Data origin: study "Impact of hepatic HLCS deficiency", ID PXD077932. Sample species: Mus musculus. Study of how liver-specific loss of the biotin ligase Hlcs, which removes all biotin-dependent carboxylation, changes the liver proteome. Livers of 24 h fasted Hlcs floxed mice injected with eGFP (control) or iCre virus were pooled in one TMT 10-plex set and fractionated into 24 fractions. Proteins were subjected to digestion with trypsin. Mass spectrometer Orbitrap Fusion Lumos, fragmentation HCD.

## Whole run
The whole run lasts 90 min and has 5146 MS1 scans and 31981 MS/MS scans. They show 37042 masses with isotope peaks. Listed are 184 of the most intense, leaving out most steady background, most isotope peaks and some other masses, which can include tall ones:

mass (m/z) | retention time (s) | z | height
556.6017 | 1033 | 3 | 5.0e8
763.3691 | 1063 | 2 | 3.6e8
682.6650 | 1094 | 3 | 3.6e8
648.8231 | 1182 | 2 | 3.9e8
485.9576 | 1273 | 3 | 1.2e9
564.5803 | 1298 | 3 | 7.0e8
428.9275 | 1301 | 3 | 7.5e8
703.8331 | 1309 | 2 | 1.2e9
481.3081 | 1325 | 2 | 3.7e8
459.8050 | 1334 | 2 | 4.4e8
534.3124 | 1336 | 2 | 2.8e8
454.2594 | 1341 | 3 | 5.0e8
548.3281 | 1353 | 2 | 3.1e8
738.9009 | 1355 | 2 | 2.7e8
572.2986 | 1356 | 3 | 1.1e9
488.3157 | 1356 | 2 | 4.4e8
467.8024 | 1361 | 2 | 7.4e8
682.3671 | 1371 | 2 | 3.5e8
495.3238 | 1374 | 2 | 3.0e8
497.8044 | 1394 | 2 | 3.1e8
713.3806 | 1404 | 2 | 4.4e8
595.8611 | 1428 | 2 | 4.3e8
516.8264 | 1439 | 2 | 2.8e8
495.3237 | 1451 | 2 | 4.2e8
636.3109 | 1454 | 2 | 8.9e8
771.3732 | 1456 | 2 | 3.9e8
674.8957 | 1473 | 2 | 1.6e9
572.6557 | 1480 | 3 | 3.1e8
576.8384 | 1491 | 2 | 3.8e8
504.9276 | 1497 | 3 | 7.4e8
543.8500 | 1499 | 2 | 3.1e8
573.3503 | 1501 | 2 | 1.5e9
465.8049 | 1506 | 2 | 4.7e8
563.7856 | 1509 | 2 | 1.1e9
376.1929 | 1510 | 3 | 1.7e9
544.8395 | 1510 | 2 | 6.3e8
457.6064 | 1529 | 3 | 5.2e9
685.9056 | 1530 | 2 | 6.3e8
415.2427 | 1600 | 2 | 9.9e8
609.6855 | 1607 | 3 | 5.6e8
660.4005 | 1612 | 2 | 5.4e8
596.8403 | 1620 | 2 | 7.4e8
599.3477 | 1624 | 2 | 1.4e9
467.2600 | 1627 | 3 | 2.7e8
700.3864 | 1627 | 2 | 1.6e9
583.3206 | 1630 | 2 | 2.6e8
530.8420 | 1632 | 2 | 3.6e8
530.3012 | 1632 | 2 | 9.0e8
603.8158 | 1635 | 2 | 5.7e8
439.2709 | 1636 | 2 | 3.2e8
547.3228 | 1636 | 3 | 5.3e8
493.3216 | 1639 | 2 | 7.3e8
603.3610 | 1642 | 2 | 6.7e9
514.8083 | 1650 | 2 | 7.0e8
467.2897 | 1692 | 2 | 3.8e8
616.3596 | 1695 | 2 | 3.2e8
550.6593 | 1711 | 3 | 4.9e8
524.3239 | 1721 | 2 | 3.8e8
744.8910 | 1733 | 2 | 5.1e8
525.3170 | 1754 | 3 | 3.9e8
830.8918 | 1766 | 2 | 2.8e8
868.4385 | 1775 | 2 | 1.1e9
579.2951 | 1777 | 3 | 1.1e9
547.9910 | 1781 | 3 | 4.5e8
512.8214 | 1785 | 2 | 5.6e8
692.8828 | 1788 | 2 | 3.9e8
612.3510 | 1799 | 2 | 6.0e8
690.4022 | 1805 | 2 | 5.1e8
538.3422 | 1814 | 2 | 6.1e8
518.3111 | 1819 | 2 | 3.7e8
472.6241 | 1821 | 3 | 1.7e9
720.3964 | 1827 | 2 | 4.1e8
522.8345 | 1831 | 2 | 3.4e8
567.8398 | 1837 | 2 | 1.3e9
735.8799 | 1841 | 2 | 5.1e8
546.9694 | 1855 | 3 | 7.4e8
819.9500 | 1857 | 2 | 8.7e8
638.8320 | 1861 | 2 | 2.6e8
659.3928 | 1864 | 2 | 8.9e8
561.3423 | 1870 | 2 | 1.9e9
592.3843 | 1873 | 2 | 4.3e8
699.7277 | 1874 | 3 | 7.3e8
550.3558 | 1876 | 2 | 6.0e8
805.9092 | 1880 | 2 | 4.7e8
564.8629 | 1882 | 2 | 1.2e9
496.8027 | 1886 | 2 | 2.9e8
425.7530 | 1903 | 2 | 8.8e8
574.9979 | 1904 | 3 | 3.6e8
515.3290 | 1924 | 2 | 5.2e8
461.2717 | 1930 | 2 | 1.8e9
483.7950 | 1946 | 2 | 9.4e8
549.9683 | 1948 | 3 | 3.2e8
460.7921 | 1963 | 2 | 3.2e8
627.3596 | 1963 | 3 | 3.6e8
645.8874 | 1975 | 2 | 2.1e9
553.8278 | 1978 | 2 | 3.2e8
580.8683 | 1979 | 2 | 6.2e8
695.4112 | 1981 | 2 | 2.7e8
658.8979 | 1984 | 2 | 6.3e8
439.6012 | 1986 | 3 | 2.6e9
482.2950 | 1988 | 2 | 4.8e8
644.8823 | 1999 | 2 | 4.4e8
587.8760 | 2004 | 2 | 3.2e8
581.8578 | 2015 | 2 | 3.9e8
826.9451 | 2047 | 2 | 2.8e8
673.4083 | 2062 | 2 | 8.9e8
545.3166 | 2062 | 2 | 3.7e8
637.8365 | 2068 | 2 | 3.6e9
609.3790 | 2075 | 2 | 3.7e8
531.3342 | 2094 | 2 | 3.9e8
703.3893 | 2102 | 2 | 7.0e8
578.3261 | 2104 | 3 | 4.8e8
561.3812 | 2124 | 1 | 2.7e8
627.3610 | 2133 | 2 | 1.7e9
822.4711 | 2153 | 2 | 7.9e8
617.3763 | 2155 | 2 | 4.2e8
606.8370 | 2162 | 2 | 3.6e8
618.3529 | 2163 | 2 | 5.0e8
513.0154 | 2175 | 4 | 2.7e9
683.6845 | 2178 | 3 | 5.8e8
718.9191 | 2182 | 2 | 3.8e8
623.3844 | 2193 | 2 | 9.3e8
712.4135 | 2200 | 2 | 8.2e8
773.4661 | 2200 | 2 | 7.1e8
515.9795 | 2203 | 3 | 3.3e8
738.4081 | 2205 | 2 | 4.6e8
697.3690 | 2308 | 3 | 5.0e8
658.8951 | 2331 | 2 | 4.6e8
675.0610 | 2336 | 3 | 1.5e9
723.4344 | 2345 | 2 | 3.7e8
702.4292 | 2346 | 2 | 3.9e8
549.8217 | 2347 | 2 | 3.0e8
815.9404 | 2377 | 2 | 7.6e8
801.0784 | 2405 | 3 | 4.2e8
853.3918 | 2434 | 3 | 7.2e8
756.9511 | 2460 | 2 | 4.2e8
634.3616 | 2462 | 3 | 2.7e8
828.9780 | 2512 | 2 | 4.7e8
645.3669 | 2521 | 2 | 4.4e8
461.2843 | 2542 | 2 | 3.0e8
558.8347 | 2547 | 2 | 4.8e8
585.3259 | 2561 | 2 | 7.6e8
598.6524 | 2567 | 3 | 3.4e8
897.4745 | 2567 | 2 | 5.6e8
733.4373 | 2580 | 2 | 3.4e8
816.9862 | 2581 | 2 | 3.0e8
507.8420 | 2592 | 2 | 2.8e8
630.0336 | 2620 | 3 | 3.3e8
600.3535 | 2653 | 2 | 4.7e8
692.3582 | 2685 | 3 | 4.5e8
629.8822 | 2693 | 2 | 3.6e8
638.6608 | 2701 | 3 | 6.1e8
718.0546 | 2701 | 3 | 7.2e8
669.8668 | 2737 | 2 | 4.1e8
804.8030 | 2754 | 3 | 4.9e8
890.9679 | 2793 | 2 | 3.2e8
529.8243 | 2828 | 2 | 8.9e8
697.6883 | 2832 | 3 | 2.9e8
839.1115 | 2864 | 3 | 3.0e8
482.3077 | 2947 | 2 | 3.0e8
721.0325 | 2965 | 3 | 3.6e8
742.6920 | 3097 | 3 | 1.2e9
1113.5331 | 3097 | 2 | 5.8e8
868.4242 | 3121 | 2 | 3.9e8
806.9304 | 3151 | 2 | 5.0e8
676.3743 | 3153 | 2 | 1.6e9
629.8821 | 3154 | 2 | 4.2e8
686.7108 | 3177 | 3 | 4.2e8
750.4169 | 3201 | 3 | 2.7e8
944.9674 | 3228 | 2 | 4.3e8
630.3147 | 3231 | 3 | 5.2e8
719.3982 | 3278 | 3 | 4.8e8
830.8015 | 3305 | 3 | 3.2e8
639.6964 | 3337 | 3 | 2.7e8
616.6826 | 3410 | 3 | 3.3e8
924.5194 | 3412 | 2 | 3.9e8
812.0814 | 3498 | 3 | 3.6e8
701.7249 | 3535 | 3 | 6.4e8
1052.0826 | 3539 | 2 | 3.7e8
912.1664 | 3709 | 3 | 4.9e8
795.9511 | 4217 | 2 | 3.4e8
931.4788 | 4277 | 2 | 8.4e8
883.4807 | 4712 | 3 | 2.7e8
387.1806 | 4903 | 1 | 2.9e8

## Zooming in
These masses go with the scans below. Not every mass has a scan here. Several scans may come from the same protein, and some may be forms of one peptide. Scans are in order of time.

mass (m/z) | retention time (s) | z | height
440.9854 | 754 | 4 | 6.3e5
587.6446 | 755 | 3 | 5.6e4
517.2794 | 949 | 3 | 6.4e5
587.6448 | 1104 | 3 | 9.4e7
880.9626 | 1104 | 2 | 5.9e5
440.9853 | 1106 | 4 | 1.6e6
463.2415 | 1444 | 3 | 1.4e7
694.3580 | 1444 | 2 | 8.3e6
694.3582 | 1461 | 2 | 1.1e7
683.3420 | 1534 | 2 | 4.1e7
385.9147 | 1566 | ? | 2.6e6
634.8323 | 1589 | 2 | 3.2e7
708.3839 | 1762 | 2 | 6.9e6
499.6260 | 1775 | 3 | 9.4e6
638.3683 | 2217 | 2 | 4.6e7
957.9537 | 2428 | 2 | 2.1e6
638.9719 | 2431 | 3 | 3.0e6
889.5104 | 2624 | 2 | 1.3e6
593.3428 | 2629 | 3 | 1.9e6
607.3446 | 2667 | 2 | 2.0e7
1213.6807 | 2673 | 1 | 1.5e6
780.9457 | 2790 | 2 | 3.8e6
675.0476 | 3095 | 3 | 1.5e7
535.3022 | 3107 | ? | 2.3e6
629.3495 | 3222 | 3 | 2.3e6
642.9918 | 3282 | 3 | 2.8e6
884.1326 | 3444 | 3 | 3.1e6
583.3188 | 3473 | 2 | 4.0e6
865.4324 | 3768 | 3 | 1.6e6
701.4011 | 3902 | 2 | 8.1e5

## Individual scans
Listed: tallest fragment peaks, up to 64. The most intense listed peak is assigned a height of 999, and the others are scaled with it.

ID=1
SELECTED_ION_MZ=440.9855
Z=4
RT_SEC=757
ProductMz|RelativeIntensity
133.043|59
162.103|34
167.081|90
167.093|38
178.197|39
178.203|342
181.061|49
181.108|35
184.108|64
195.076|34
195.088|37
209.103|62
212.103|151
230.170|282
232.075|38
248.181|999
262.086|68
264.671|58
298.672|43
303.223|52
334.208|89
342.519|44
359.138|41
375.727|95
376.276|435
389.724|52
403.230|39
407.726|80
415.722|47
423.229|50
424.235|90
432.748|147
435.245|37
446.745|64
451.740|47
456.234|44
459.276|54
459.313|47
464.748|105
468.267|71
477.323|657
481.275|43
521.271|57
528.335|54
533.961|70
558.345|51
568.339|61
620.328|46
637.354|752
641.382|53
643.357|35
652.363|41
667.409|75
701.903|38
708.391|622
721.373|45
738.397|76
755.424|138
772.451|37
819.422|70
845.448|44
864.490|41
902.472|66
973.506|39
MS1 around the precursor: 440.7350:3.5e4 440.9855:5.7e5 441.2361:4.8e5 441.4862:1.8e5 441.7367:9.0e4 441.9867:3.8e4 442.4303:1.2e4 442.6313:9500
First choice: (+229.16)-PNM(+15.99)VTAGHAC(+57.02)TK(+229.16), probability 0.98
Identified fragments: {"imm. C(cam)": 133.043, "tag ion": 230.170, "y1": 376.276, "y5(2+)": 423.229, "b2-17": 424.235, "y6(2+)": 451.740, "y2-18": 459.313, "y2": 477.323, "y3-17": 620.328, "y3": 637.354, "y4": 708.391, "y5": 845.448, "y6": 902.472, "y7": 973.506}

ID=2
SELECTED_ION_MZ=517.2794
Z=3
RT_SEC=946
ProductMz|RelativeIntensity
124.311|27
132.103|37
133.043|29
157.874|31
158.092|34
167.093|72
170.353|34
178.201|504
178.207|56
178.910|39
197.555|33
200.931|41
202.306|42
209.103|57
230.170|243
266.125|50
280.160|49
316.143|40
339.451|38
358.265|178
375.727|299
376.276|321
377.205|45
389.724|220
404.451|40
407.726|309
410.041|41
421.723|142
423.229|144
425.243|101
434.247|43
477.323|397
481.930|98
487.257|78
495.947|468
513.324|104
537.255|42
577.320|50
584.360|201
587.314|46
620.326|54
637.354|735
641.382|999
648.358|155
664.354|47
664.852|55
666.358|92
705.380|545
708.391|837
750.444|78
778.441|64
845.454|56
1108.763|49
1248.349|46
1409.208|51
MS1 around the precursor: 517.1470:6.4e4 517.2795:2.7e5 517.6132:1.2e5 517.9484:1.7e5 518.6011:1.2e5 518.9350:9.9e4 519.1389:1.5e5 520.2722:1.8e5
Relative to scan 1, the neutral mass is about 211.10 Da lighter. Recurring here: scan 1's y1, y2, y3, y4, y5 and y5(2+).
First choice: (+229.16)-M(+15.99)VTAGHAC(+57.02)TK(+229.16), probability 0.99
Identified fragments: {"imm. C(cam)": 133.043, "HA internal": 209.103, "tag ion": 230.170, "AGH internal": 266.125, "y1-18": 358.265, "y1": 376.276, "b1": 377.205, "b6(2+)": 421.723, "y5(2+)": 423.229, "y2": 477.323, "y7(2+)": 487.257, "p-64(3+)": 495.947, "b3-64": 513.324, "b8(2+)": 537.255, "b3": 577.320, "b4-64": 584.360, "y9(2+)": 587.314, "y3-17": 620.326, "y3": 637.354, "b5-64": 641.382, "b4": 648.358, "b5": 705.380, "y4": 708.391, "b6-64": 778.441, "y5": 845.454}

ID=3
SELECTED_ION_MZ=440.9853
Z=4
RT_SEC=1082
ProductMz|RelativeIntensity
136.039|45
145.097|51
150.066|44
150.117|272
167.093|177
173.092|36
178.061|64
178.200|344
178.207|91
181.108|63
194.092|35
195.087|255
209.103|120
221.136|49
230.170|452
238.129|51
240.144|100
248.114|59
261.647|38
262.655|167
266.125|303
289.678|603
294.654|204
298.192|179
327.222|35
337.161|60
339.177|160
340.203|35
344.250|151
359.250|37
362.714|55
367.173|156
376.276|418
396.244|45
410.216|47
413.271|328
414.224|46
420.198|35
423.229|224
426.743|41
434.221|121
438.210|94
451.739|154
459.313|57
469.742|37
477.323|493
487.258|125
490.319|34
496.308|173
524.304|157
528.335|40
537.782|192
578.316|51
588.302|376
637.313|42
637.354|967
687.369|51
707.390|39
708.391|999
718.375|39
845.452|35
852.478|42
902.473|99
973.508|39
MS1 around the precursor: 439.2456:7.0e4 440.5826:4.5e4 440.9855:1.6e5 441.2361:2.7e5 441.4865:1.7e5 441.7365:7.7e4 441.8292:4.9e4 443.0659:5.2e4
The same precursor as scan 1, but 5 min later. The peaks in common include that scan's y2, y3, y4, y5, y5(2+), y6, y6(2+) and y7.
First choice: (+229.16)-PNM(+15.99)VTAGHAC(+57.02)TK(+229.16), probability 0.99
Identified fragments: {"TA-28 internal": 145.097, "GH-28 internal": 167.093, "TA internal": 173.092, "HA-28 internal": 181.108, "GH internal": 195.087, "HA internal": 209.103, "tag ion": 230.170, "AGH internal": 266.125, "b1": 327.222, "AGHA internal": 337.161, "y1-17": 359.250, "TAGH internal": 367.173, "y1": 376.276, "a2": 413.271, "y5-18(2+)": 414.224, "y5(2+)": 423.229, "y6(2+)": 451.739, "y2-18": 459.313, "y2": 477.323, "y7(2+)": 487.258, "b3-64": 524.304, "y8(2+)": 537.782, "y9-18(2+)": 578.316, "b3": 588.302, "y3": 637.354, "b4": 687.369, "y4": 708.391, "y5": 845.452, "b7-64": 852.478, "y6": 902.473, "y7": 973.508}

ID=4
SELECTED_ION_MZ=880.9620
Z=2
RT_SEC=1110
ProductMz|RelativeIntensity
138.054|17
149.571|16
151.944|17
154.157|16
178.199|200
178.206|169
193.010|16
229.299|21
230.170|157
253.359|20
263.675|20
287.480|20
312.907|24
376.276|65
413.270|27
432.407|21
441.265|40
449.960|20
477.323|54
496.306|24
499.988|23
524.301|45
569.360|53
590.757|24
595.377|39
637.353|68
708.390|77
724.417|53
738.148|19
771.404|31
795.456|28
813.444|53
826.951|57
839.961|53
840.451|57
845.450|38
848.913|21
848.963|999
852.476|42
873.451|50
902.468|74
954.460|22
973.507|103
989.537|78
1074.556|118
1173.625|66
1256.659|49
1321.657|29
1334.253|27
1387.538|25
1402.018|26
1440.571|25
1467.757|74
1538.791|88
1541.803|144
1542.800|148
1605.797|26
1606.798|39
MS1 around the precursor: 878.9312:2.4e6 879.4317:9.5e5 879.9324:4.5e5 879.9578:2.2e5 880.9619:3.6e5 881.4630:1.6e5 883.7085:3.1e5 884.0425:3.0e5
The same neutral mass as scan 3, in a different charge state and at about the same time. Shared peaks include that scan's y1, y2, y3, y4, y5, y6 and y7.
First choice: (+229.16)-PNM(+15.99)VTAGHAC(+57.02)TK(+229.16), probability 0.99
Identified fragments: {"tag ion": 230.170, "y1": 376.276, "a2": 413.270, "b2": 441.265, "y2": 477.323, "b3-64": 524.301, "y3": 637.353, "y4": 708.390, "b5-64": 724.417, "b6-64": 795.456, "y5": 845.450, "p-64(2+)": 848.963, "b7-64": 852.476, "y6": 902.468, "y7": 973.507, "b8-64": 989.537, "y8": 1074.556, "y9": 1173.625, "y10-64": 1256.659, "b11-64": 1321.657}

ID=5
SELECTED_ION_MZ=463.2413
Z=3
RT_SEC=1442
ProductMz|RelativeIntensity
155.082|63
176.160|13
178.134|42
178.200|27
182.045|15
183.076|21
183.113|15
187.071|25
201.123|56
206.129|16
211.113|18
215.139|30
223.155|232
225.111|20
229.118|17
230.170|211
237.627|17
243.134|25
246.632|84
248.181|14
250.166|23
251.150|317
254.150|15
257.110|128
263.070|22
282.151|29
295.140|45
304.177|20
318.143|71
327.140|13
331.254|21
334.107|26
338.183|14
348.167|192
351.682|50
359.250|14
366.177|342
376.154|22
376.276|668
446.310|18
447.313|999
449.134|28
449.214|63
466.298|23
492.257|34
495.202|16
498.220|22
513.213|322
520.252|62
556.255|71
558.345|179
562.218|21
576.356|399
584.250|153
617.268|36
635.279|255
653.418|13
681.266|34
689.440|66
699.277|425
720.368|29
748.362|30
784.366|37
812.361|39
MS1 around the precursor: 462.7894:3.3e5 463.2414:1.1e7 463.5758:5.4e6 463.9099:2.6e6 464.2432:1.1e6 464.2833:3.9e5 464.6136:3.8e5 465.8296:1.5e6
First choice: HLDM(+15.99)ADLEAK(+229.16), probability 0.99
Identified fragments: {"AD internal": 187.071, "LD-28 internal": 201.123, "LE-28 internal": 215.139, "a2": 223.155, "LD internal": 229.118, "tag ion": 230.170, "LE internal": 243.134, "b2": 251.150, "b4(2+)": 257.110, "DM(+15.99) internal": 263.070, "DM(+15.99)A internal": 334.107, "a3": 338.183, "b3-18": 348.167, "y1-17": 359.250, "b3": 366.177, "LDM(+15.99) internal": 376.154, "y1": 376.276, "y2": 447.313, "DM(+15.99)AD internal": 449.134, "b4-64": 449.214, "b4-18": 495.202, "b4": 513.213, "b5-64": 520.252, "a5": 556.255, "y3-18": 558.345, "y3": 576.356, "b5": 584.250, "b6-64": 635.279, "b6-18": 681.266, "y4": 689.440, "b6": 699.277, "b7-64": 748.362, "a7": 784.366, "b7": 812.361}

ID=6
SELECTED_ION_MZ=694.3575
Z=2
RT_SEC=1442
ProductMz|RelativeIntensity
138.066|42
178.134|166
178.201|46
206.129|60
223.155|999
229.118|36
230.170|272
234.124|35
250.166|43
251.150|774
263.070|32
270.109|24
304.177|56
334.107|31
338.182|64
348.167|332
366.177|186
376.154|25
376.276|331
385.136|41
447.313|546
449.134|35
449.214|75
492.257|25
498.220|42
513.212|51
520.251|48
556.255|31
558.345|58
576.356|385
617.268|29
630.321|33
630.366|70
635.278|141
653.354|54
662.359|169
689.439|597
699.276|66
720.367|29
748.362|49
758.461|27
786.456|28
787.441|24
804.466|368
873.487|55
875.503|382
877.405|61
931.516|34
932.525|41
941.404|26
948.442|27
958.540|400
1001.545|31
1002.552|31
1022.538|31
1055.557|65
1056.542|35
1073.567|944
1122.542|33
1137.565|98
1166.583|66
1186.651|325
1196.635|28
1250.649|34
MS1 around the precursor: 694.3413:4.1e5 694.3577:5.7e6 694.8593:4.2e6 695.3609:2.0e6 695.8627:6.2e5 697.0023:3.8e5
Same neutral mass as scan 5, in a different charge state and at about the same time. Shared peaks include scan 5's b2, b3, b4, b6, y1, y2, y3 and y4.
First choice: HLDM(+15.99)ADLEAK(+229.16), probability 0.99
Identified fragments: {"a2": 223.155, "LD internal": 229.118, "tag ion": 230.170, "b2": 251.150, "DM(+15.99) internal": 263.070, "DM(+15.99)A internal": 334.107, "a3": 338.182, "b3-18": 348.167, "b3": 366.177, "LDM(+15.99) internal": 376.154, "y1": 376.276, "y2": 447.313, "DM(+15.99)AD internal": 449.134, "b4-64": 449.214, "b4": 513.212, "b5-64": 520.251, "y3-18": 558.345, "y3": 576.356, "b6-64": 635.278, "p-64(2+)": 662.359, "y4": 689.439, "b6": 699.276, "b7-64": 748.362, "y5-18": 786.456, "y5-17": 787.441, "y5": 804.466, "y6": 875.503, "b8-64": 877.405, "b8": 941.404, "b9-64": 948.442, "y7-64": 958.540, "y7": 1022.538, "y8-64": 1073.567, "y8": 1137.565, "y9-64": 1186.651, "y9": 1250.649}

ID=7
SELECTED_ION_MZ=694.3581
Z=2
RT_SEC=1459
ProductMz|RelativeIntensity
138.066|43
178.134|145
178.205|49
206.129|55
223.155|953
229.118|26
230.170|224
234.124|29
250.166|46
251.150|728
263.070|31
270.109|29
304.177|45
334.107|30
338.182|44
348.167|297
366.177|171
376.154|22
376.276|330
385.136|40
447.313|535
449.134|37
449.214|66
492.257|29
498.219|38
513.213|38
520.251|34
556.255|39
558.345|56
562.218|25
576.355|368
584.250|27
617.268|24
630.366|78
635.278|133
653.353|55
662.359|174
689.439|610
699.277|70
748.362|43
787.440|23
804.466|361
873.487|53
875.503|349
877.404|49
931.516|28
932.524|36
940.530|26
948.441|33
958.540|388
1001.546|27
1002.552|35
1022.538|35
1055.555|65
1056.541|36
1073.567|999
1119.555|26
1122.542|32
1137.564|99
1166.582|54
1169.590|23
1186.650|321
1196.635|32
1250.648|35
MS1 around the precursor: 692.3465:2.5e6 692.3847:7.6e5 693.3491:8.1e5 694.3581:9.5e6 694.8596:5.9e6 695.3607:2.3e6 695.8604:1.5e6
Same neutral mass as scan 5, in a different charge state and at about the same time. The peaks in common include scan 5's b3, b4, b5, b6, y1, y2, y3 and y4.
First choice: HLDM(+15.99)ADLEAK(+229.16), probability 0.99
Identified fragments: {"a2": 223.155, "LD internal": 229.118, "tag ion": 230.170, "b2": 251.150, "DM(+15.99) internal": 263.070, "DM(+15.99)A internal": 334.107, "a3": 338.182, "b3-18": 348.167, "b3": 366.177, "LDM(+15.99) internal": 376.154, "y1": 376.276, "y2": 447.313, "DM(+15.99)AD internal": 449.134, "b4-64": 449.214, "b4": 513.213, "b5-64": 520.251, "a5": 556.255, "y3-18": 558.345, "y3": 576.355, "b5": 584.250, "b6-64": 635.278, "p-64(2+)": 662.359, "y4": 689.439, "b6": 699.277, "b7-64": 748.362, "y5-17": 787.440, "y5": 804.466, "y6": 875.503, "b8-64": 877.404, "b9-64": 948.441, "y7-64": 958.540, "y7": 1022.538, "y8-64": 1073.567, "y8-18": 1119.555, "y8": 1137.564, "y9-64": 1186.650, "y9": 1250.648}

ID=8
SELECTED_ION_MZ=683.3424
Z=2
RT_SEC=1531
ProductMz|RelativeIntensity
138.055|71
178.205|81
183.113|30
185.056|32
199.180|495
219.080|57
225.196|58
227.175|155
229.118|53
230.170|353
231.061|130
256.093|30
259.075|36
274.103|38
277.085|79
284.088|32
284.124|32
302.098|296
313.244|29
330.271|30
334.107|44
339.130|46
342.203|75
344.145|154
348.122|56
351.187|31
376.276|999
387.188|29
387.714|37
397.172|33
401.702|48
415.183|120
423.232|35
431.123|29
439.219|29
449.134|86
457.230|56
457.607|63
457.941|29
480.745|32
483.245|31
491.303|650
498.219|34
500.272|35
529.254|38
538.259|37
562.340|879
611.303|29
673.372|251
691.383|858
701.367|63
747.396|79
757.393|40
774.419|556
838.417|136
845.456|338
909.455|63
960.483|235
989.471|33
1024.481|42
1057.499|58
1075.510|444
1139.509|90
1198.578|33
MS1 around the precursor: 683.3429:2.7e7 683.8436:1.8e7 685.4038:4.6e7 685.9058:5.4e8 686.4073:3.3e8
First choice: LLDDAM(+15.99)EADK(+229.16), probability 0.99
Identified fragments: {"a2": 199.180, "AM(+15.99) internal": 219.080, "b2": 227.175, "LD internal": 229.118, "tag ion": 230.170, "DD internal": 231.061, "M(+15.99)E-18 internal": 259.075, "M(+15.99)E internal": 277.085, "DDA internal": 302.098, "DAM(+15.99) internal": 334.107, "b3": 342.203, "LDD internal": 344.145, "AM(+15.99)E internal": 348.122, "y1": 376.276, "LDDA internal": 415.183, "b4-18": 439.219, "DDAM(+15.99) internal": 449.134, "b4": 457.230, "y2": 491.303, "y3": 562.340, "b6-64": 611.303, "y4-18": 673.372, "y4": 691.383, "y5-64": 774.419, "y5": 838.417, "y6-64": 845.456, "y6": 909.455, "y7-64": 960.483, "y7": 1024.481, "y8-64": 1075.510, "y8": 1139.509}

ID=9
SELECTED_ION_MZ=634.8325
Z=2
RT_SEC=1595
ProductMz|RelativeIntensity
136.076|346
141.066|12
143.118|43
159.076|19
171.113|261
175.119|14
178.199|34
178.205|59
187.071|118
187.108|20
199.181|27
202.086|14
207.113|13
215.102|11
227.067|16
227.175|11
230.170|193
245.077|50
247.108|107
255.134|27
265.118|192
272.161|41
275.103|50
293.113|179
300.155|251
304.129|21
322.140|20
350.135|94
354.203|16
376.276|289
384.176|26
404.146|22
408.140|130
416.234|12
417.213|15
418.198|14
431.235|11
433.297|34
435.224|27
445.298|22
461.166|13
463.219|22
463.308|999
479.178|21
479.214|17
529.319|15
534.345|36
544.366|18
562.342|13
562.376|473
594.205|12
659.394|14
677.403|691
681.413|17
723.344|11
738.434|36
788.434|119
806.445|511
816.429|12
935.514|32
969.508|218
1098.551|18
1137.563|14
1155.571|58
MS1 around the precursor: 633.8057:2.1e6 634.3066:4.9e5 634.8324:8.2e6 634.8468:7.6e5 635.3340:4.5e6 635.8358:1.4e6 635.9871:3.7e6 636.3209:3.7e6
First choice: LGEYEDVSK(+229.16), probability 0.99
Identified fragments: {"imm. Y": 136.076, "a2": 143.118, "GE-28 internal": 159.076, "b2": 171.113, "GE internal": 187.071, "VS internal": 187.108, "DV internal": 215.102, "ED-18 internal": 227.067, "tag ion": 230.170, "ED internal": 245.077, "EY-28 internal": 265.118, "a3": 272.161, "EY-18 internal": 275.103, "EY internal": 293.113, "b3": 300.155, "GEY internal": 350.135, "y1": 376.276, "YED internal": 408.140, "a4": 435.224, "y2-18": 445.298, "b4": 463.219, "y2": 463.308, "GEYE internal": 479.178, "y3-18": 544.366, "y3": 562.376, "y4-18": 659.394, "y4": 677.403, "y5-18": 788.434, "y5": 806.445, "y6": 969.508, "y7": 1098.551, "y8-18": 1137.563, "y8": 1155.571}

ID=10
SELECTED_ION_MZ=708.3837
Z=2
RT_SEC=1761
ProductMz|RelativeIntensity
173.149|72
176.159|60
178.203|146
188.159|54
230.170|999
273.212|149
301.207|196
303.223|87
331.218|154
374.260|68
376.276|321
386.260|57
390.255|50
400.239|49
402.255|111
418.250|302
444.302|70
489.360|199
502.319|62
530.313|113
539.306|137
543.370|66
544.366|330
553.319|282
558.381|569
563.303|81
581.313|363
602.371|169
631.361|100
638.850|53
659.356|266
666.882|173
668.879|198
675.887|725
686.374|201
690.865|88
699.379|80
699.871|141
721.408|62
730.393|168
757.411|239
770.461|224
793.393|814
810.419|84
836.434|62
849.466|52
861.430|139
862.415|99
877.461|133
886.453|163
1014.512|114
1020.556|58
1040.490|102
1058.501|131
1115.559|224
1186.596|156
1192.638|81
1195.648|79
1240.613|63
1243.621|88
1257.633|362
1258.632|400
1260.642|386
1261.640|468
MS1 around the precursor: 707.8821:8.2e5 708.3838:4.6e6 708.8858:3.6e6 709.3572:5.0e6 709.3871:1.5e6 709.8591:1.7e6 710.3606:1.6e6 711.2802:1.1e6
First choice: (+229.16)-ATQEAFM(+31.99)K(+229.16), probability 0.90
Identified fragments: {"tag ion": 230.170, "a1": 273.212, "b1": 301.207, "a2": 374.260, "y1": 376.276, "b2": 402.255, "a3": 502.319, "b3": 530.313, "y2": 539.306, "a4": 631.361, "b4": 659.356, "y3": 686.374, "p-18(2+)": 699.379, "p-17(2+)": 699.871, "b5": 730.393, "y4": 757.411, "a6": 849.466, "b6": 877.461, "y5": 886.453, "y6": 1014.512, "b7": 1040.490, "y7": 1115.559}

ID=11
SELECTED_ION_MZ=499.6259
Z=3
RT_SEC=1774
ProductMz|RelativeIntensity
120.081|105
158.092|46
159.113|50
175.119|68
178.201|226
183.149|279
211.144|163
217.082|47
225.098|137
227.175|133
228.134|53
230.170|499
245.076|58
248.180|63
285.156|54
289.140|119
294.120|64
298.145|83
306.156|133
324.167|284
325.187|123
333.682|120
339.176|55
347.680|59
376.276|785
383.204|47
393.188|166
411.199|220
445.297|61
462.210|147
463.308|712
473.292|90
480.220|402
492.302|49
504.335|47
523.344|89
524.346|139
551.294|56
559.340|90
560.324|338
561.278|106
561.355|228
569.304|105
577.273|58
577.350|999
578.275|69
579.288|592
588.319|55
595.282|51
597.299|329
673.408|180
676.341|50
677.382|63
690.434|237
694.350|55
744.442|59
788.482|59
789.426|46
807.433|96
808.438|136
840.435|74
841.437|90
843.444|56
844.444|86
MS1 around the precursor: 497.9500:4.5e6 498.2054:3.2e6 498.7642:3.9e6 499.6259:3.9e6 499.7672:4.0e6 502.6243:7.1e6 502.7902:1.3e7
First choice: SVHSSVPLLNSK(+229.16), probability 0.99
Identified fragments: {"a2": 159.113, "PL-28 internal": 183.149, "PL internal": 211.144, "HS internal": 225.098, "LL internal": 227.175, "LN internal": 228.134, "tag ion": 230.170, "b3-18": 306.156, "b3": 324.167, "b7(2+)": 347.680, "y1": 376.276, "a4": 383.204, "b4-18": 393.188, "b4": 411.199, "y2-18": 445.297, "y2": 463.308, "b5-18": 480.220, "y3-18": 559.340, "y3-17": 560.324, "a6": 569.304, "y3": 577.350, "b6-18": 579.288, "b6": 597.299, "y4-17": 673.408, "b7-18": 676.341, "y4": 690.434, "b7": 694.350, "b8-18": 789.426, "b8": 807.433}

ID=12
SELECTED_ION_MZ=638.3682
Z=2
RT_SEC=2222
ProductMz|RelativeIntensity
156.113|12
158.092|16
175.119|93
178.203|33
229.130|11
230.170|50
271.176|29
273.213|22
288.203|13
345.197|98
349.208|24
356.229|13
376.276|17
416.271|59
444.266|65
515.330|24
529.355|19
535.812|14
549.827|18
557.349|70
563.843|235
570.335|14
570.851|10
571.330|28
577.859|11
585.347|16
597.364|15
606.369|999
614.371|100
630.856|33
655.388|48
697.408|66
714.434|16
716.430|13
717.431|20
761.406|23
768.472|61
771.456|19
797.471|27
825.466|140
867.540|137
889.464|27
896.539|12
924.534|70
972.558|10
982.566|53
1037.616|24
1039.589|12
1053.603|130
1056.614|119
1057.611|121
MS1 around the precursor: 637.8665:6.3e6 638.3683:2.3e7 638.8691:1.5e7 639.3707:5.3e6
First choice: (+229.16)-DVLGM(+15.99)QVLR, probability 0.99
Identified fragments: {"y1-17": 158.092, "y1": 175.119, "tag ion": 230.170, "y2-17": 271.176, "y2": 288.203, "b1": 345.197, "a2": 416.271, "b2": 444.266, "y4": 515.330, "a3": 529.355, "b3": 557.349, "p-64(2+)": 606.369, "b4": 614.371, "y6-64": 655.388, "b5-64": 697.408, "b5": 761.406, "y7-64": 768.472, "b6-64": 825.466, "y8-64": 867.540, "b6": 889.464, "b7-64": 924.534, "b8-64": 1037.616}

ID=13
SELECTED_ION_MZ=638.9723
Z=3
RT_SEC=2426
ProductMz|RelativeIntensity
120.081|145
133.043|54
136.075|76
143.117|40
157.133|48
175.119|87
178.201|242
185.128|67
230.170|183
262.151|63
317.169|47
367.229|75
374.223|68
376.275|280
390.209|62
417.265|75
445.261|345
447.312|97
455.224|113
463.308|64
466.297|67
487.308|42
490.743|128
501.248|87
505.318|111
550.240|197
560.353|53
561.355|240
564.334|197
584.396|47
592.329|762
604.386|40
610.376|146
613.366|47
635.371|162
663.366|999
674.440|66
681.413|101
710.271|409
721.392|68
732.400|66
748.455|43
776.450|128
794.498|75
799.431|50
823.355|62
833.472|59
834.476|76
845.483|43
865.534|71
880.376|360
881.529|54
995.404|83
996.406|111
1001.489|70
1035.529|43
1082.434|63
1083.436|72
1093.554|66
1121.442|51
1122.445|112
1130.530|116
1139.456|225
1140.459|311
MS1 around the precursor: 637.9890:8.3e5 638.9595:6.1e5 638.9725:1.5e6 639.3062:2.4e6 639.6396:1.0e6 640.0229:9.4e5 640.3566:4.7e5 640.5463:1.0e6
First choice: (+229.16)-GSAFAIGSDGLC(+57.02)C(+57.02)QSR, probability 0.99
Identified fragments: {"imm. F": 120.081, "imm. C(cam)": 133.043, "AI-28 internal": 157.133, "y1": 175.119, "AI internal": 185.128, "tag ion": 230.170, "y2": 262.151, "b2": 374.223, "y3": 390.209, "a3": 417.265, "b3": 445.261, "y4": 550.240, "a4": 564.334, "b4": 592.329, "a5": 635.371, "b5": 663.366, "y5": 710.271, "a6": 748.455, "b6": 776.450, "y6": 823.355, "b7": 833.472, "y7": 880.376, "y8": 995.404, "b9": 1035.529, "y9": 1082.434, "y9+i": 1083.436, "y10-18": 1121.442, "y10": 1139.456, "y10+i": 1140.459}

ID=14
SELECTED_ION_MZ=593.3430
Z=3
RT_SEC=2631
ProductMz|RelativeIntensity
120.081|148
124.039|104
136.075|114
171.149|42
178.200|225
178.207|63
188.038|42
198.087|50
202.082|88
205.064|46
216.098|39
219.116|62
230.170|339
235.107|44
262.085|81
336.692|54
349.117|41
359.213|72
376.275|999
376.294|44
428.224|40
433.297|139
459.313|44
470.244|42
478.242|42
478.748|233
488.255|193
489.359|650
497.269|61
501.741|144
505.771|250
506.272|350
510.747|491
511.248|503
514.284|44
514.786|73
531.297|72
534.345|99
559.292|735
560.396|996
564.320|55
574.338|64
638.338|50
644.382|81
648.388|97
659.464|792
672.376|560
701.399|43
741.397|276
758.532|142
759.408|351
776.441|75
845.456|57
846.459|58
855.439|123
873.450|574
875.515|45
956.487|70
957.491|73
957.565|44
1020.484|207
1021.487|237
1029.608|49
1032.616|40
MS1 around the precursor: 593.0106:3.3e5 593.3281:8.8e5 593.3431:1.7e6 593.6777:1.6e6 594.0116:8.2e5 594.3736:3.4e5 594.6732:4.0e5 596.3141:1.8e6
First choice: (+229.16)-EEAISNM(+15.99)VVALK(+229.16), probability 0.99
Identified fragments: {"SN internal": 202.082, "tag ion": 230.170, "NM(+15.99) internal": 262.085, "SNM(+15.99) internal": 349.117, "b1": 359.213, "y1": 376.275, "b2-18": 470.244, "b2": 488.255, "y2": 489.359, "a3": 531.297, "b3": 559.292, "y3": 560.396, "a4": 644.382, "y4": 659.464, "b4": 672.376, "y11-18(2+)": 701.399, "b5-18": 741.397, "y5": 758.532, "b5": 759.408, "a6": 845.456, "a6+i": 846.459, "b6-18": 855.439, "b6": 873.450, "b7-64": 956.487, "b7-64+i": 957.491, "b7": 1020.484, "b7+i": 1021.487}

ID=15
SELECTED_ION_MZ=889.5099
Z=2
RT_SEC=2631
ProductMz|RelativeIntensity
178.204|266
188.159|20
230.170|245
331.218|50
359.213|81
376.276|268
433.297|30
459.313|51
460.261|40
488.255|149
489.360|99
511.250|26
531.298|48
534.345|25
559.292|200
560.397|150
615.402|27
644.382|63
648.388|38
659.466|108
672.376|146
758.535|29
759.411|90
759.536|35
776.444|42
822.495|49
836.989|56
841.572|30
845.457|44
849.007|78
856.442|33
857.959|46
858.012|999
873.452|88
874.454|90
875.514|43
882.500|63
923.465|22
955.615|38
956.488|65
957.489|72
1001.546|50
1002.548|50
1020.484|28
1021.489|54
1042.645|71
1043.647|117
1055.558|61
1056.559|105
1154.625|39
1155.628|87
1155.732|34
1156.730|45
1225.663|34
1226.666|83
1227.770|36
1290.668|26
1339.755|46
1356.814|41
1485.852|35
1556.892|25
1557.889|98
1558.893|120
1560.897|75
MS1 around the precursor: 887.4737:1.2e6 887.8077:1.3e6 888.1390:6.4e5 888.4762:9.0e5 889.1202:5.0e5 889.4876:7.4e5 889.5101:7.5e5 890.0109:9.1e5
The same neutral mass as scan 14, at another charge and at about the same time. Recurring here: that scan's b5, b6, b7, y1, y2, y3, y4 and y5.
First choice: (+229.16)-EEAISNM(+15.99)VVALK(+229.16), probability 0.99
Identified fragments: {"tag ion": 230.170, "a1": 331.218, "b1": 359.213, "y1": 376.276, "a2": 460.261, "b2": 488.255, "y2": 489.360, "a3": 531.298, "b3": 559.292, "y3": 560.397, "a4": 644.382, "y4": 659.466, "b4": 672.376, "y5": 758.535, "b5": 759.411, "y6-64": 841.572, "a6": 845.457, "b6": 873.452, "b6+i": 874.454, "y7-64": 955.615, "b7-64": 956.488, "b7-64+i": 957.489, "b7": 1020.484, "y8-64": 1042.645, "b8-64": 1055.558, "b9-64": 1154.625, "y9-64": 1155.732, "y9-64+i": 1156.730, "b10-64": 1225.663}

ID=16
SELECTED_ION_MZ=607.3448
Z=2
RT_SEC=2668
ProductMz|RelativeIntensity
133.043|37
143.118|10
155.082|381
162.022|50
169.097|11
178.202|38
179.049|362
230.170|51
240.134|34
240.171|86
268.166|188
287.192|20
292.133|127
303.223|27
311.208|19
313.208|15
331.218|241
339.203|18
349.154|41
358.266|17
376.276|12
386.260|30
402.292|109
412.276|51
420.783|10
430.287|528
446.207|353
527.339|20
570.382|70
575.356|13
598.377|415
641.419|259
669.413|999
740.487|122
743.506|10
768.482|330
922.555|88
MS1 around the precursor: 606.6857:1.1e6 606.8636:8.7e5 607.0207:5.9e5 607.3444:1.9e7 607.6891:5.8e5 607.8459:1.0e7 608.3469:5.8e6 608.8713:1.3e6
First choice: (+229.16)-TVPAAVPGIC(+57.02), probability 0.99
Identified fragments: {"imm. C(cam)": 133.043, "PG internal": 155.082, "PA internal": 169.097, "y1": 179.049, "tag ion": 230.170, "PAA internal": 240.134, "VPA internal": 268.166, "y2": 292.133, "a1": 303.223, "b1": 331.218, "VPAA internal": 339.203, "y3": 349.154, "a2": 402.292, "b2-18": 412.276, "b2": 430.287, "y4": 446.207, "b3": 527.339, "a4": 570.382, "b4": 598.377, "a5": 641.419, "b5": 669.413, "a6": 740.487, "b6": 768.482, "b8": 922.555}

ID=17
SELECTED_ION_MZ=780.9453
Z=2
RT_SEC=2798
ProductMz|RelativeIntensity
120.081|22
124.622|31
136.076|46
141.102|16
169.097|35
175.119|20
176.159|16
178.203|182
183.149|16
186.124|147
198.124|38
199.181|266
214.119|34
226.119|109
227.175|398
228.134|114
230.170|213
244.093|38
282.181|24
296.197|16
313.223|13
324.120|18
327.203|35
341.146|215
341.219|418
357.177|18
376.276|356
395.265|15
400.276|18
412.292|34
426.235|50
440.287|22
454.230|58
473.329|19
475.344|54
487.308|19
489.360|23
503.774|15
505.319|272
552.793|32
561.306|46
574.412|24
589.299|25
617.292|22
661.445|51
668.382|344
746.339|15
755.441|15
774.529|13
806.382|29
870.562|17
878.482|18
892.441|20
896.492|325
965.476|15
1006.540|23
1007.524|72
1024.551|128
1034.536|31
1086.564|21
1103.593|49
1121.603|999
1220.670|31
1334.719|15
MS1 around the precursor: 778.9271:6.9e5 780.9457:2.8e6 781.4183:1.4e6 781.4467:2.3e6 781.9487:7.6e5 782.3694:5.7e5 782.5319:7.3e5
First choice: ILNVPQDLYEK(+229.16), probability 0.99
Identified fragments: {"imm. Y": 136.076, "NV-28 internal": 186.124, "PQ-28 internal": 198.124, "a2": 199.181, "NV internal": 214.119, "PQ internal": 226.119, "b2": 227.175, "LN internal": 228.134, "tag ion": 230.170, "QD internal": 244.093, "a3": 313.223, "LNV internal": 327.203, "PQD internal": 341.146, "b3": 341.219, "QDL internal": 357.177, "y1": 376.276, "a4": 412.292, "b4": 440.287, "PQDL internal": 454.230, "y2-18": 487.308, "y6-18(2+)": 503.774, "y2": 505.319, "y7-17(2+)": 552.793, "y7(2+)": 561.306, "PQDLY internal": 617.292, "y3": 668.382, "PQDLYE internal": 746.339, "y5-18": 878.482, "y5": 896.492, "y6-18": 1006.540, "y6-17": 1007.524, "y6": 1024.551, "y7-18": 1103.593, "y7": 1121.603, "y8": 1220.670, "y9": 1334.719}

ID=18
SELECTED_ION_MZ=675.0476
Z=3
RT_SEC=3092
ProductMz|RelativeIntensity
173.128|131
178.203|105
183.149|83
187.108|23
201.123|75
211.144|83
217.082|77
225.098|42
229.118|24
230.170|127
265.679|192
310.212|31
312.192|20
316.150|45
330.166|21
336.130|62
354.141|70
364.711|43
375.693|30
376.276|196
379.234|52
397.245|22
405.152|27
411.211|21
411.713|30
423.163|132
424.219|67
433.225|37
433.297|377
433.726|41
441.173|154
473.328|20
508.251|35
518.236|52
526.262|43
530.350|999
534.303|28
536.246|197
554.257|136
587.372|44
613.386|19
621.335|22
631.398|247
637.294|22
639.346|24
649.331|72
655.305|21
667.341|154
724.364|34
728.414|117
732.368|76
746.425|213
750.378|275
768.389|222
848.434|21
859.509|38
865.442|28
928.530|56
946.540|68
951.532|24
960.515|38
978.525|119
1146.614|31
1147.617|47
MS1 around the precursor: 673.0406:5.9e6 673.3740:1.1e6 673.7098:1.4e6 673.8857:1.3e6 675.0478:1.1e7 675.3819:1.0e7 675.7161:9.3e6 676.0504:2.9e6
First choice: ESHSILTPLVSLDTPGK(+229.16), probability 0.99
Identified fragments: {"SI-28 internal": 173.128, "PL-28 internal": 183.149, "VS internal": 187.108, "SI internal": 201.123, "PL internal": 211.144, "b2": 217.082, "SH internal": 225.098, "LD internal": 229.118, "tag ion": 230.170, "y3(2+)": 265.679, "PLV internal": 310.212, "LTP internal": 312.192, "SLD internal": 316.150, "LDT internal": 330.166, "b3-18": 336.130, "b3": 354.141, "y5-18(2+)": 364.711, "b7-18(2+)": 375.693, "y1": 376.276, "PLVS internal": 397.245, "b4-18": 423.163, "b8-18(2+)": 424.219, "b8(2+)": 433.225, "y2": 433.297, "b4": 441.173, "a5": 526.262, "y3": 530.350, "b5-18": 536.246, "b5": 554.257, "y4-18": 613.386, "y4": 631.398, "a6": 639.346, "b6-18": 649.331, "b6": 667.341, "y5-18": 728.414, "y5": 746.425, "b7-18": 750.378, "b7": 768.389, "y6": 859.509, "b8": 865.442, "y7-18": 928.530, "y7": 946.540, "b9-18": 960.515, "b9": 978.525, "b11-18": 1146.614}

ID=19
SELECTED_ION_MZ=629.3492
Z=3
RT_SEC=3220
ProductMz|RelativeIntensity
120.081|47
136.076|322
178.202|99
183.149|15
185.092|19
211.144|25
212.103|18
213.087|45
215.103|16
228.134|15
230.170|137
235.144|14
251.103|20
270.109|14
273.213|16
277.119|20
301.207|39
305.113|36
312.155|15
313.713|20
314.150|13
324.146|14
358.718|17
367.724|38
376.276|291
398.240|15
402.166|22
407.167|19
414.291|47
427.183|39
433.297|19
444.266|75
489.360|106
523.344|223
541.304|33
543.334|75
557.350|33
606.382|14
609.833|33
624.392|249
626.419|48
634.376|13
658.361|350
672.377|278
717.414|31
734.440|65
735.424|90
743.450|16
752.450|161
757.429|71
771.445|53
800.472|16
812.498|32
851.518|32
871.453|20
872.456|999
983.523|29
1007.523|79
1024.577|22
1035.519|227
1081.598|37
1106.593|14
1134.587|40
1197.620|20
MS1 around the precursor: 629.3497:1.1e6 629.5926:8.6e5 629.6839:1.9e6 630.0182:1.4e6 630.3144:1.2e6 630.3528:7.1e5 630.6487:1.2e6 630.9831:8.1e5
First choice: (+229.16)-ALEDVDYVQTFK(+229.16), probability 0.99
Identified fragments: {"imm. F": 120.081, "imm. Y": 136.076, "DV internal": 215.103, "VQ internal": 228.134, "tag ion": 230.170, "a1": 273.213, "b1": 301.207, "y4-18(2+)": 367.724, "y1": 376.276, "b2": 414.291, "y2": 523.344, "b3": 543.334, "y3-18": 606.382, "y3": 624.392, "b4": 658.361, "y4-18": 734.440, "y4-17": 735.424, "y4": 752.450, "b5": 757.429, "y5": 851.518, "b6": 872.456, "a7": 1007.523, "b7": 1035.519, "a8": 1106.593, "b8": 1134.587}

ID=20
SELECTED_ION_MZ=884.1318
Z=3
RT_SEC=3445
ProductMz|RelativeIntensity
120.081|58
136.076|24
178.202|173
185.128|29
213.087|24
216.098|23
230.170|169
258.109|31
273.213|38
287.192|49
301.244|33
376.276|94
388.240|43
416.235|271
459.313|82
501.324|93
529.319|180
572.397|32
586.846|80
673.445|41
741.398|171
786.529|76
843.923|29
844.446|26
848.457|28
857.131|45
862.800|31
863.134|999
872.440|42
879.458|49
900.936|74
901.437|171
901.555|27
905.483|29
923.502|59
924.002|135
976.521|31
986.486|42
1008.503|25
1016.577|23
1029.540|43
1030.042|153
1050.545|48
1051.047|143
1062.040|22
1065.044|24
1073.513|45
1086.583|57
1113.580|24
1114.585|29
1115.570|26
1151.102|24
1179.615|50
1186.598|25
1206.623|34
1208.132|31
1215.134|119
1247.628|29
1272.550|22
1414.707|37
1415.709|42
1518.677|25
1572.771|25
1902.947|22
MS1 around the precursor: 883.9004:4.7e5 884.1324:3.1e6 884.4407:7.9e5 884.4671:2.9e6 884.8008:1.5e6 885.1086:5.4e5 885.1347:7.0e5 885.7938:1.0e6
First choice: (+229.16)-GEIPDMNSILDRDDLTIM(+15.99)K(+229.16), probability 0.99
Identified fragments: {"tag ion": 230.170, "b1": 287.192, "y1": 376.276, "a2": 388.240, "b2": 416.235, "y2-64": 459.313, "a3": 501.324, "b3": 529.319, "y3-64": 572.397, "y4-64": 673.445, "b5": 741.398, "y5-64": 786.529, "a6": 844.446, "p-64(3+)": 862.800, "b6": 872.440, "b14(2+)": 900.936, "y6-64": 901.555, "b7": 986.486, "y7-64": 1016.577, "b8": 1073.513, "b9": 1186.598, "b11": 1414.707, "b11+i": 1415.709}

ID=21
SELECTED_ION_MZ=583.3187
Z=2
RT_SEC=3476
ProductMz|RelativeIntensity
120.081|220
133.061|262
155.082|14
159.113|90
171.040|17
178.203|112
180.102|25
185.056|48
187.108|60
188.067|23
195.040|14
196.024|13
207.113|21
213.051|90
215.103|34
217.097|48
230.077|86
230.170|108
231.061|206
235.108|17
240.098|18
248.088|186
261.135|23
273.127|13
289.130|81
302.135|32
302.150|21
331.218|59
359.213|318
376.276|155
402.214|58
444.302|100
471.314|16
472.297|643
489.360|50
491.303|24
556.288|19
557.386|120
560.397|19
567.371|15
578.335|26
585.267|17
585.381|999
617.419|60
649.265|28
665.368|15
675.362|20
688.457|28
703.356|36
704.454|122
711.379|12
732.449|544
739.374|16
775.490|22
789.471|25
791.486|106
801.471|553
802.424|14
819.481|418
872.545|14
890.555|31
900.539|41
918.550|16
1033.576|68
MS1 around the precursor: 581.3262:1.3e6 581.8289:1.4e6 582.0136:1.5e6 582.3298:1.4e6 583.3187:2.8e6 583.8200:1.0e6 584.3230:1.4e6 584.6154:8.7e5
First choice: (+229.16)-ELLFSVDN, probability 0.99
Identified fragments: {"imm. F": 120.081, "y1": 133.061, "SV-28 internal": 159.113, "SV internal": 187.108, "FS-28 internal": 207.113, "VD internal": 215.103, "FS-18 internal": 217.097, "y2-18": 230.077, "tag ion": 230.170, "y2-17": 231.061, "FS internal": 235.108, "y2": 248.088, "SVD internal": 302.135, "a1": 331.218, "b1": 359.213, "a2": 444.302, "b2": 472.297, "a3": 557.386, "b3-18": 567.371, "b3": 585.381, "a4": 704.454, "b4": 732.449, "a5": 791.486, "b5-18": 801.471, "b5": 819.481, "a6": 890.555, "b6-18": 900.539, "b6": 918.550, "b7": 1033.576}

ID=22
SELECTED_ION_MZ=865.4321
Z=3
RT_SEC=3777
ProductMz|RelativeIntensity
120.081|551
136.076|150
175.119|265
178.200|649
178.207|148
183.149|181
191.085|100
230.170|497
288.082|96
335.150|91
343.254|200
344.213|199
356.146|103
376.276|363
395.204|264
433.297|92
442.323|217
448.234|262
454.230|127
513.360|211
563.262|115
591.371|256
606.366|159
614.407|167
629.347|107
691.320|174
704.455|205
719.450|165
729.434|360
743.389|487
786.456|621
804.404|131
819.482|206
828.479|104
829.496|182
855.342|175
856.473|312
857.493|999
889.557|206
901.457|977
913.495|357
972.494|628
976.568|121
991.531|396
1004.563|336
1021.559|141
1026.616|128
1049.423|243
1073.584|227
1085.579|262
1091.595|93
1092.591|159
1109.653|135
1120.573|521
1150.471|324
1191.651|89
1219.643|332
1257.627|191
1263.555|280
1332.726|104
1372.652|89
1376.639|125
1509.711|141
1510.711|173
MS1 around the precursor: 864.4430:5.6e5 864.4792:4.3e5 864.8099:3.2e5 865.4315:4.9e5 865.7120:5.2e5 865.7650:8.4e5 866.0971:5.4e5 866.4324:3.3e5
First choice: (+229.16)-LVATDGAFSMDGDIAPLQDIC(+57.02)R, probability 0.99
Identified fragments: {"imm. F": 120.081, "y1": 175.119, "tag ion": 230.170, "DGD internal": 288.082, "y2": 335.150, "b1": 343.254, "b2": 442.323, "y3": 448.234, "PLQD internal": 454.230, "b3": 513.360, "y4": 563.262, "b4": 614.407, "y5": 691.320, "b5": 729.434, "b6": 786.456, "y6": 804.404, "a7": 829.496, "b7": 857.493, "y7": 901.457, "y8": 972.494, "a8": 976.568, "b8": 1004.563, "b9-18": 1073.584, "y9": 1085.579, "b9": 1091.595, "y11": 1257.627, "y12": 1372.652, "b13": 1509.711, "b13+i": 1510.711}

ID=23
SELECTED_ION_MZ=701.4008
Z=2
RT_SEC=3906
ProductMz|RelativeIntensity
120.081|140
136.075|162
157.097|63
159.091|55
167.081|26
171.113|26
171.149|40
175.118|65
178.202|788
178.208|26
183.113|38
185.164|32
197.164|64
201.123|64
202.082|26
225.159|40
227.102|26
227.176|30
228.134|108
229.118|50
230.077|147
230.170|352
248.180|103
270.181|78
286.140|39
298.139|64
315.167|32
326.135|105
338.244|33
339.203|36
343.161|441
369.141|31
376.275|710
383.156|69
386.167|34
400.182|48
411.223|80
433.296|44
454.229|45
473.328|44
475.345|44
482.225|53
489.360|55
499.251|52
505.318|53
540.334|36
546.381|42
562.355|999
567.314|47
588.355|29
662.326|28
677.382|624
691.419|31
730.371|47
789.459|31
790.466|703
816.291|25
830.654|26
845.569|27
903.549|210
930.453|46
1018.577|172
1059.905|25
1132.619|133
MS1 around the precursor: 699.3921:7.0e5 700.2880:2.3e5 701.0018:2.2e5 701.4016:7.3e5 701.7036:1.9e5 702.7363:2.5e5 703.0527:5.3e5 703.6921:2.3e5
First choice: GVINDILDWK(+229.16), probability 0.99
Identified fragments: {"b2": 157.097, "imm. W": 159.091, "DI-28 internal": 201.123, "ND-28 internal": 202.082, "IL internal": 227.176, "IN internal": 228.134, "DI internal": 229.118, "ND internal": 230.077, "tag ion": 230.170, "b3": 270.181, "IND internal": 343.161, "y1": 376.275, "b5-17": 482.225, "b5": 499.251, "y2": 562.355, "y3": 677.382, "y4": 790.466, "y5": 903.549, "y6": 1018.577, "y7": 1132.619}

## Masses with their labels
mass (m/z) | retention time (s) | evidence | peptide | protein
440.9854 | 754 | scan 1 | (+229.16)-PNM(+15.99)VTAGHAC(+57.02)TK(+229.16) | Aldob
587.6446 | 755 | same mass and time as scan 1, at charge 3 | (+229.16)-PNM(+15.99)VTAGHAC(+57.02)TK(+229.16) | Aldob
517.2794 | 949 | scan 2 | (+229.16)-M(+15.99)VTAGHAC(+57.02)TK(+229.16) | Aldob
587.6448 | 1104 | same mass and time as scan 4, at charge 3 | (+229.16)-PNM(+15.99)VTAGHAC(+57.02)TK(+229.16) | Aldob
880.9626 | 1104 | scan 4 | (+229.16)-PNM(+15.99)VTAGHAC(+57.02)TK(+229.16) | Aldob
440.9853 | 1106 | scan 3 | (+229.16)-PNM(+15.99)VTAGHAC(+57.02)TK(+229.16) | Aldob
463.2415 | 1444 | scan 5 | HLDM(+15.99)ADLEAK(+229.16) | Gcat
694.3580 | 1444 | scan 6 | HLDM(+15.99)ADLEAK(+229.16) | Gcat
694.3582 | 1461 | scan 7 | HLDM(+15.99)ADLEAK(+229.16) | Gcat
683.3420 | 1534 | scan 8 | LLDDAM(+15.99)EADK(+229.16) | Glod4
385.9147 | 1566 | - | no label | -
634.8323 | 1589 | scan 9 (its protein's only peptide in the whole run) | LGEYEDVSK(+229.16) | Tbcb (rests on one peptide)
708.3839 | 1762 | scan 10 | (+229.16)-ATQEAFM(+31.99)K(+229.16) | Aldob
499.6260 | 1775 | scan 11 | SVHSSVPLLNSK(+229.16) | Acaca
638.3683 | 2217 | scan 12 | (+229.16)-DVLGM(+15.99)QVLR | Glod4
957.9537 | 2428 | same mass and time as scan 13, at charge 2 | (+229.16)-GSAFAIGSDGLC(+57.02)C(+57.02)QSR | Ddx1
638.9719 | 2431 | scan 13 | (+229.16)-GSAFAIGSDGLC(+57.02)C(+57.02)QSR | Ddx1
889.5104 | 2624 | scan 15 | (+229.16)-EEAISNM(+15.99)VVALK(+229.16) | Acaca (or a close relative)
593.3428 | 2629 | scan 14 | (+229.16)-EEAISNM(+15.99)VVALK(+229.16) | Acaca (or a close relative)
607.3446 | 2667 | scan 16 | (+229.16)-TVPAAVPGIC(+57.02) | Aldob
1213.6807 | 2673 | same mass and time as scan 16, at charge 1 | (+229.16)-TVPAAVPGIC(+57.02) | Aldob
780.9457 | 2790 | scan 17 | ILNVPQDLYEK(+229.16) | Acaca
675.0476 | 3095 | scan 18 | ESHSILTPLVSLDTPGK(+229.16) | Glod4
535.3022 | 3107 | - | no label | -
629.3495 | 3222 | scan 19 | (+229.16)-ALEDVDYVQTFK(+229.16) | Ppp4r3a
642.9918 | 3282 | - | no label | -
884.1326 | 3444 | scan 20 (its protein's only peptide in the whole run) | (+229.16)-GEIPDMNSILDRDDLTIM(+15.99)K(+229.16) | Gys2 (rests on one peptide)
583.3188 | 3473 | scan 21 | (+229.16)-ELLFSVDN | Aldob
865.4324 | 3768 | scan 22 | (+229.16)-LVATDGAFSMDGDIAPLQDIC(+57.02)R | Gcat
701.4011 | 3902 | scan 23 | GVINDILDWK(+229.16) | Acaca

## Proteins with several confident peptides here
- Scans 1, 2, 3, 4, 10, 16 and 21: 5 peptides of Fructose-bisphosphate aldolase B (Aldob, Q91Y97). These scans cover residues 61-68, 231-242, 260-269 and 323-330 of its 364 residues.
- Scans 5, 6, 7 and 22: 2 peptides of 2-amino-3-ketobutyrate coenzyme A ligase, mitochondrial (Gcat, O88986). These scans cover residues 175-184 and 195-216 of its 416 residues.
- Scans 8, 12 and 18: 3 peptides of Glyoxalase domain-containing protein 4 (Glod4, Q9CPV4). These scans cover residues 25-33, 221-237 and 274-283 of its 298 residues.
- Scans 11, 14, 15, 17 and 23: 4 peptides of Acetyl-CoA carboxylase 1 (Acaca, Q5SWU9). These scans cover residues 277-287, 567-578, 1904-1915 and 2199-2208 of its 2345 residues. 1 of the peptides could also come from a close relative.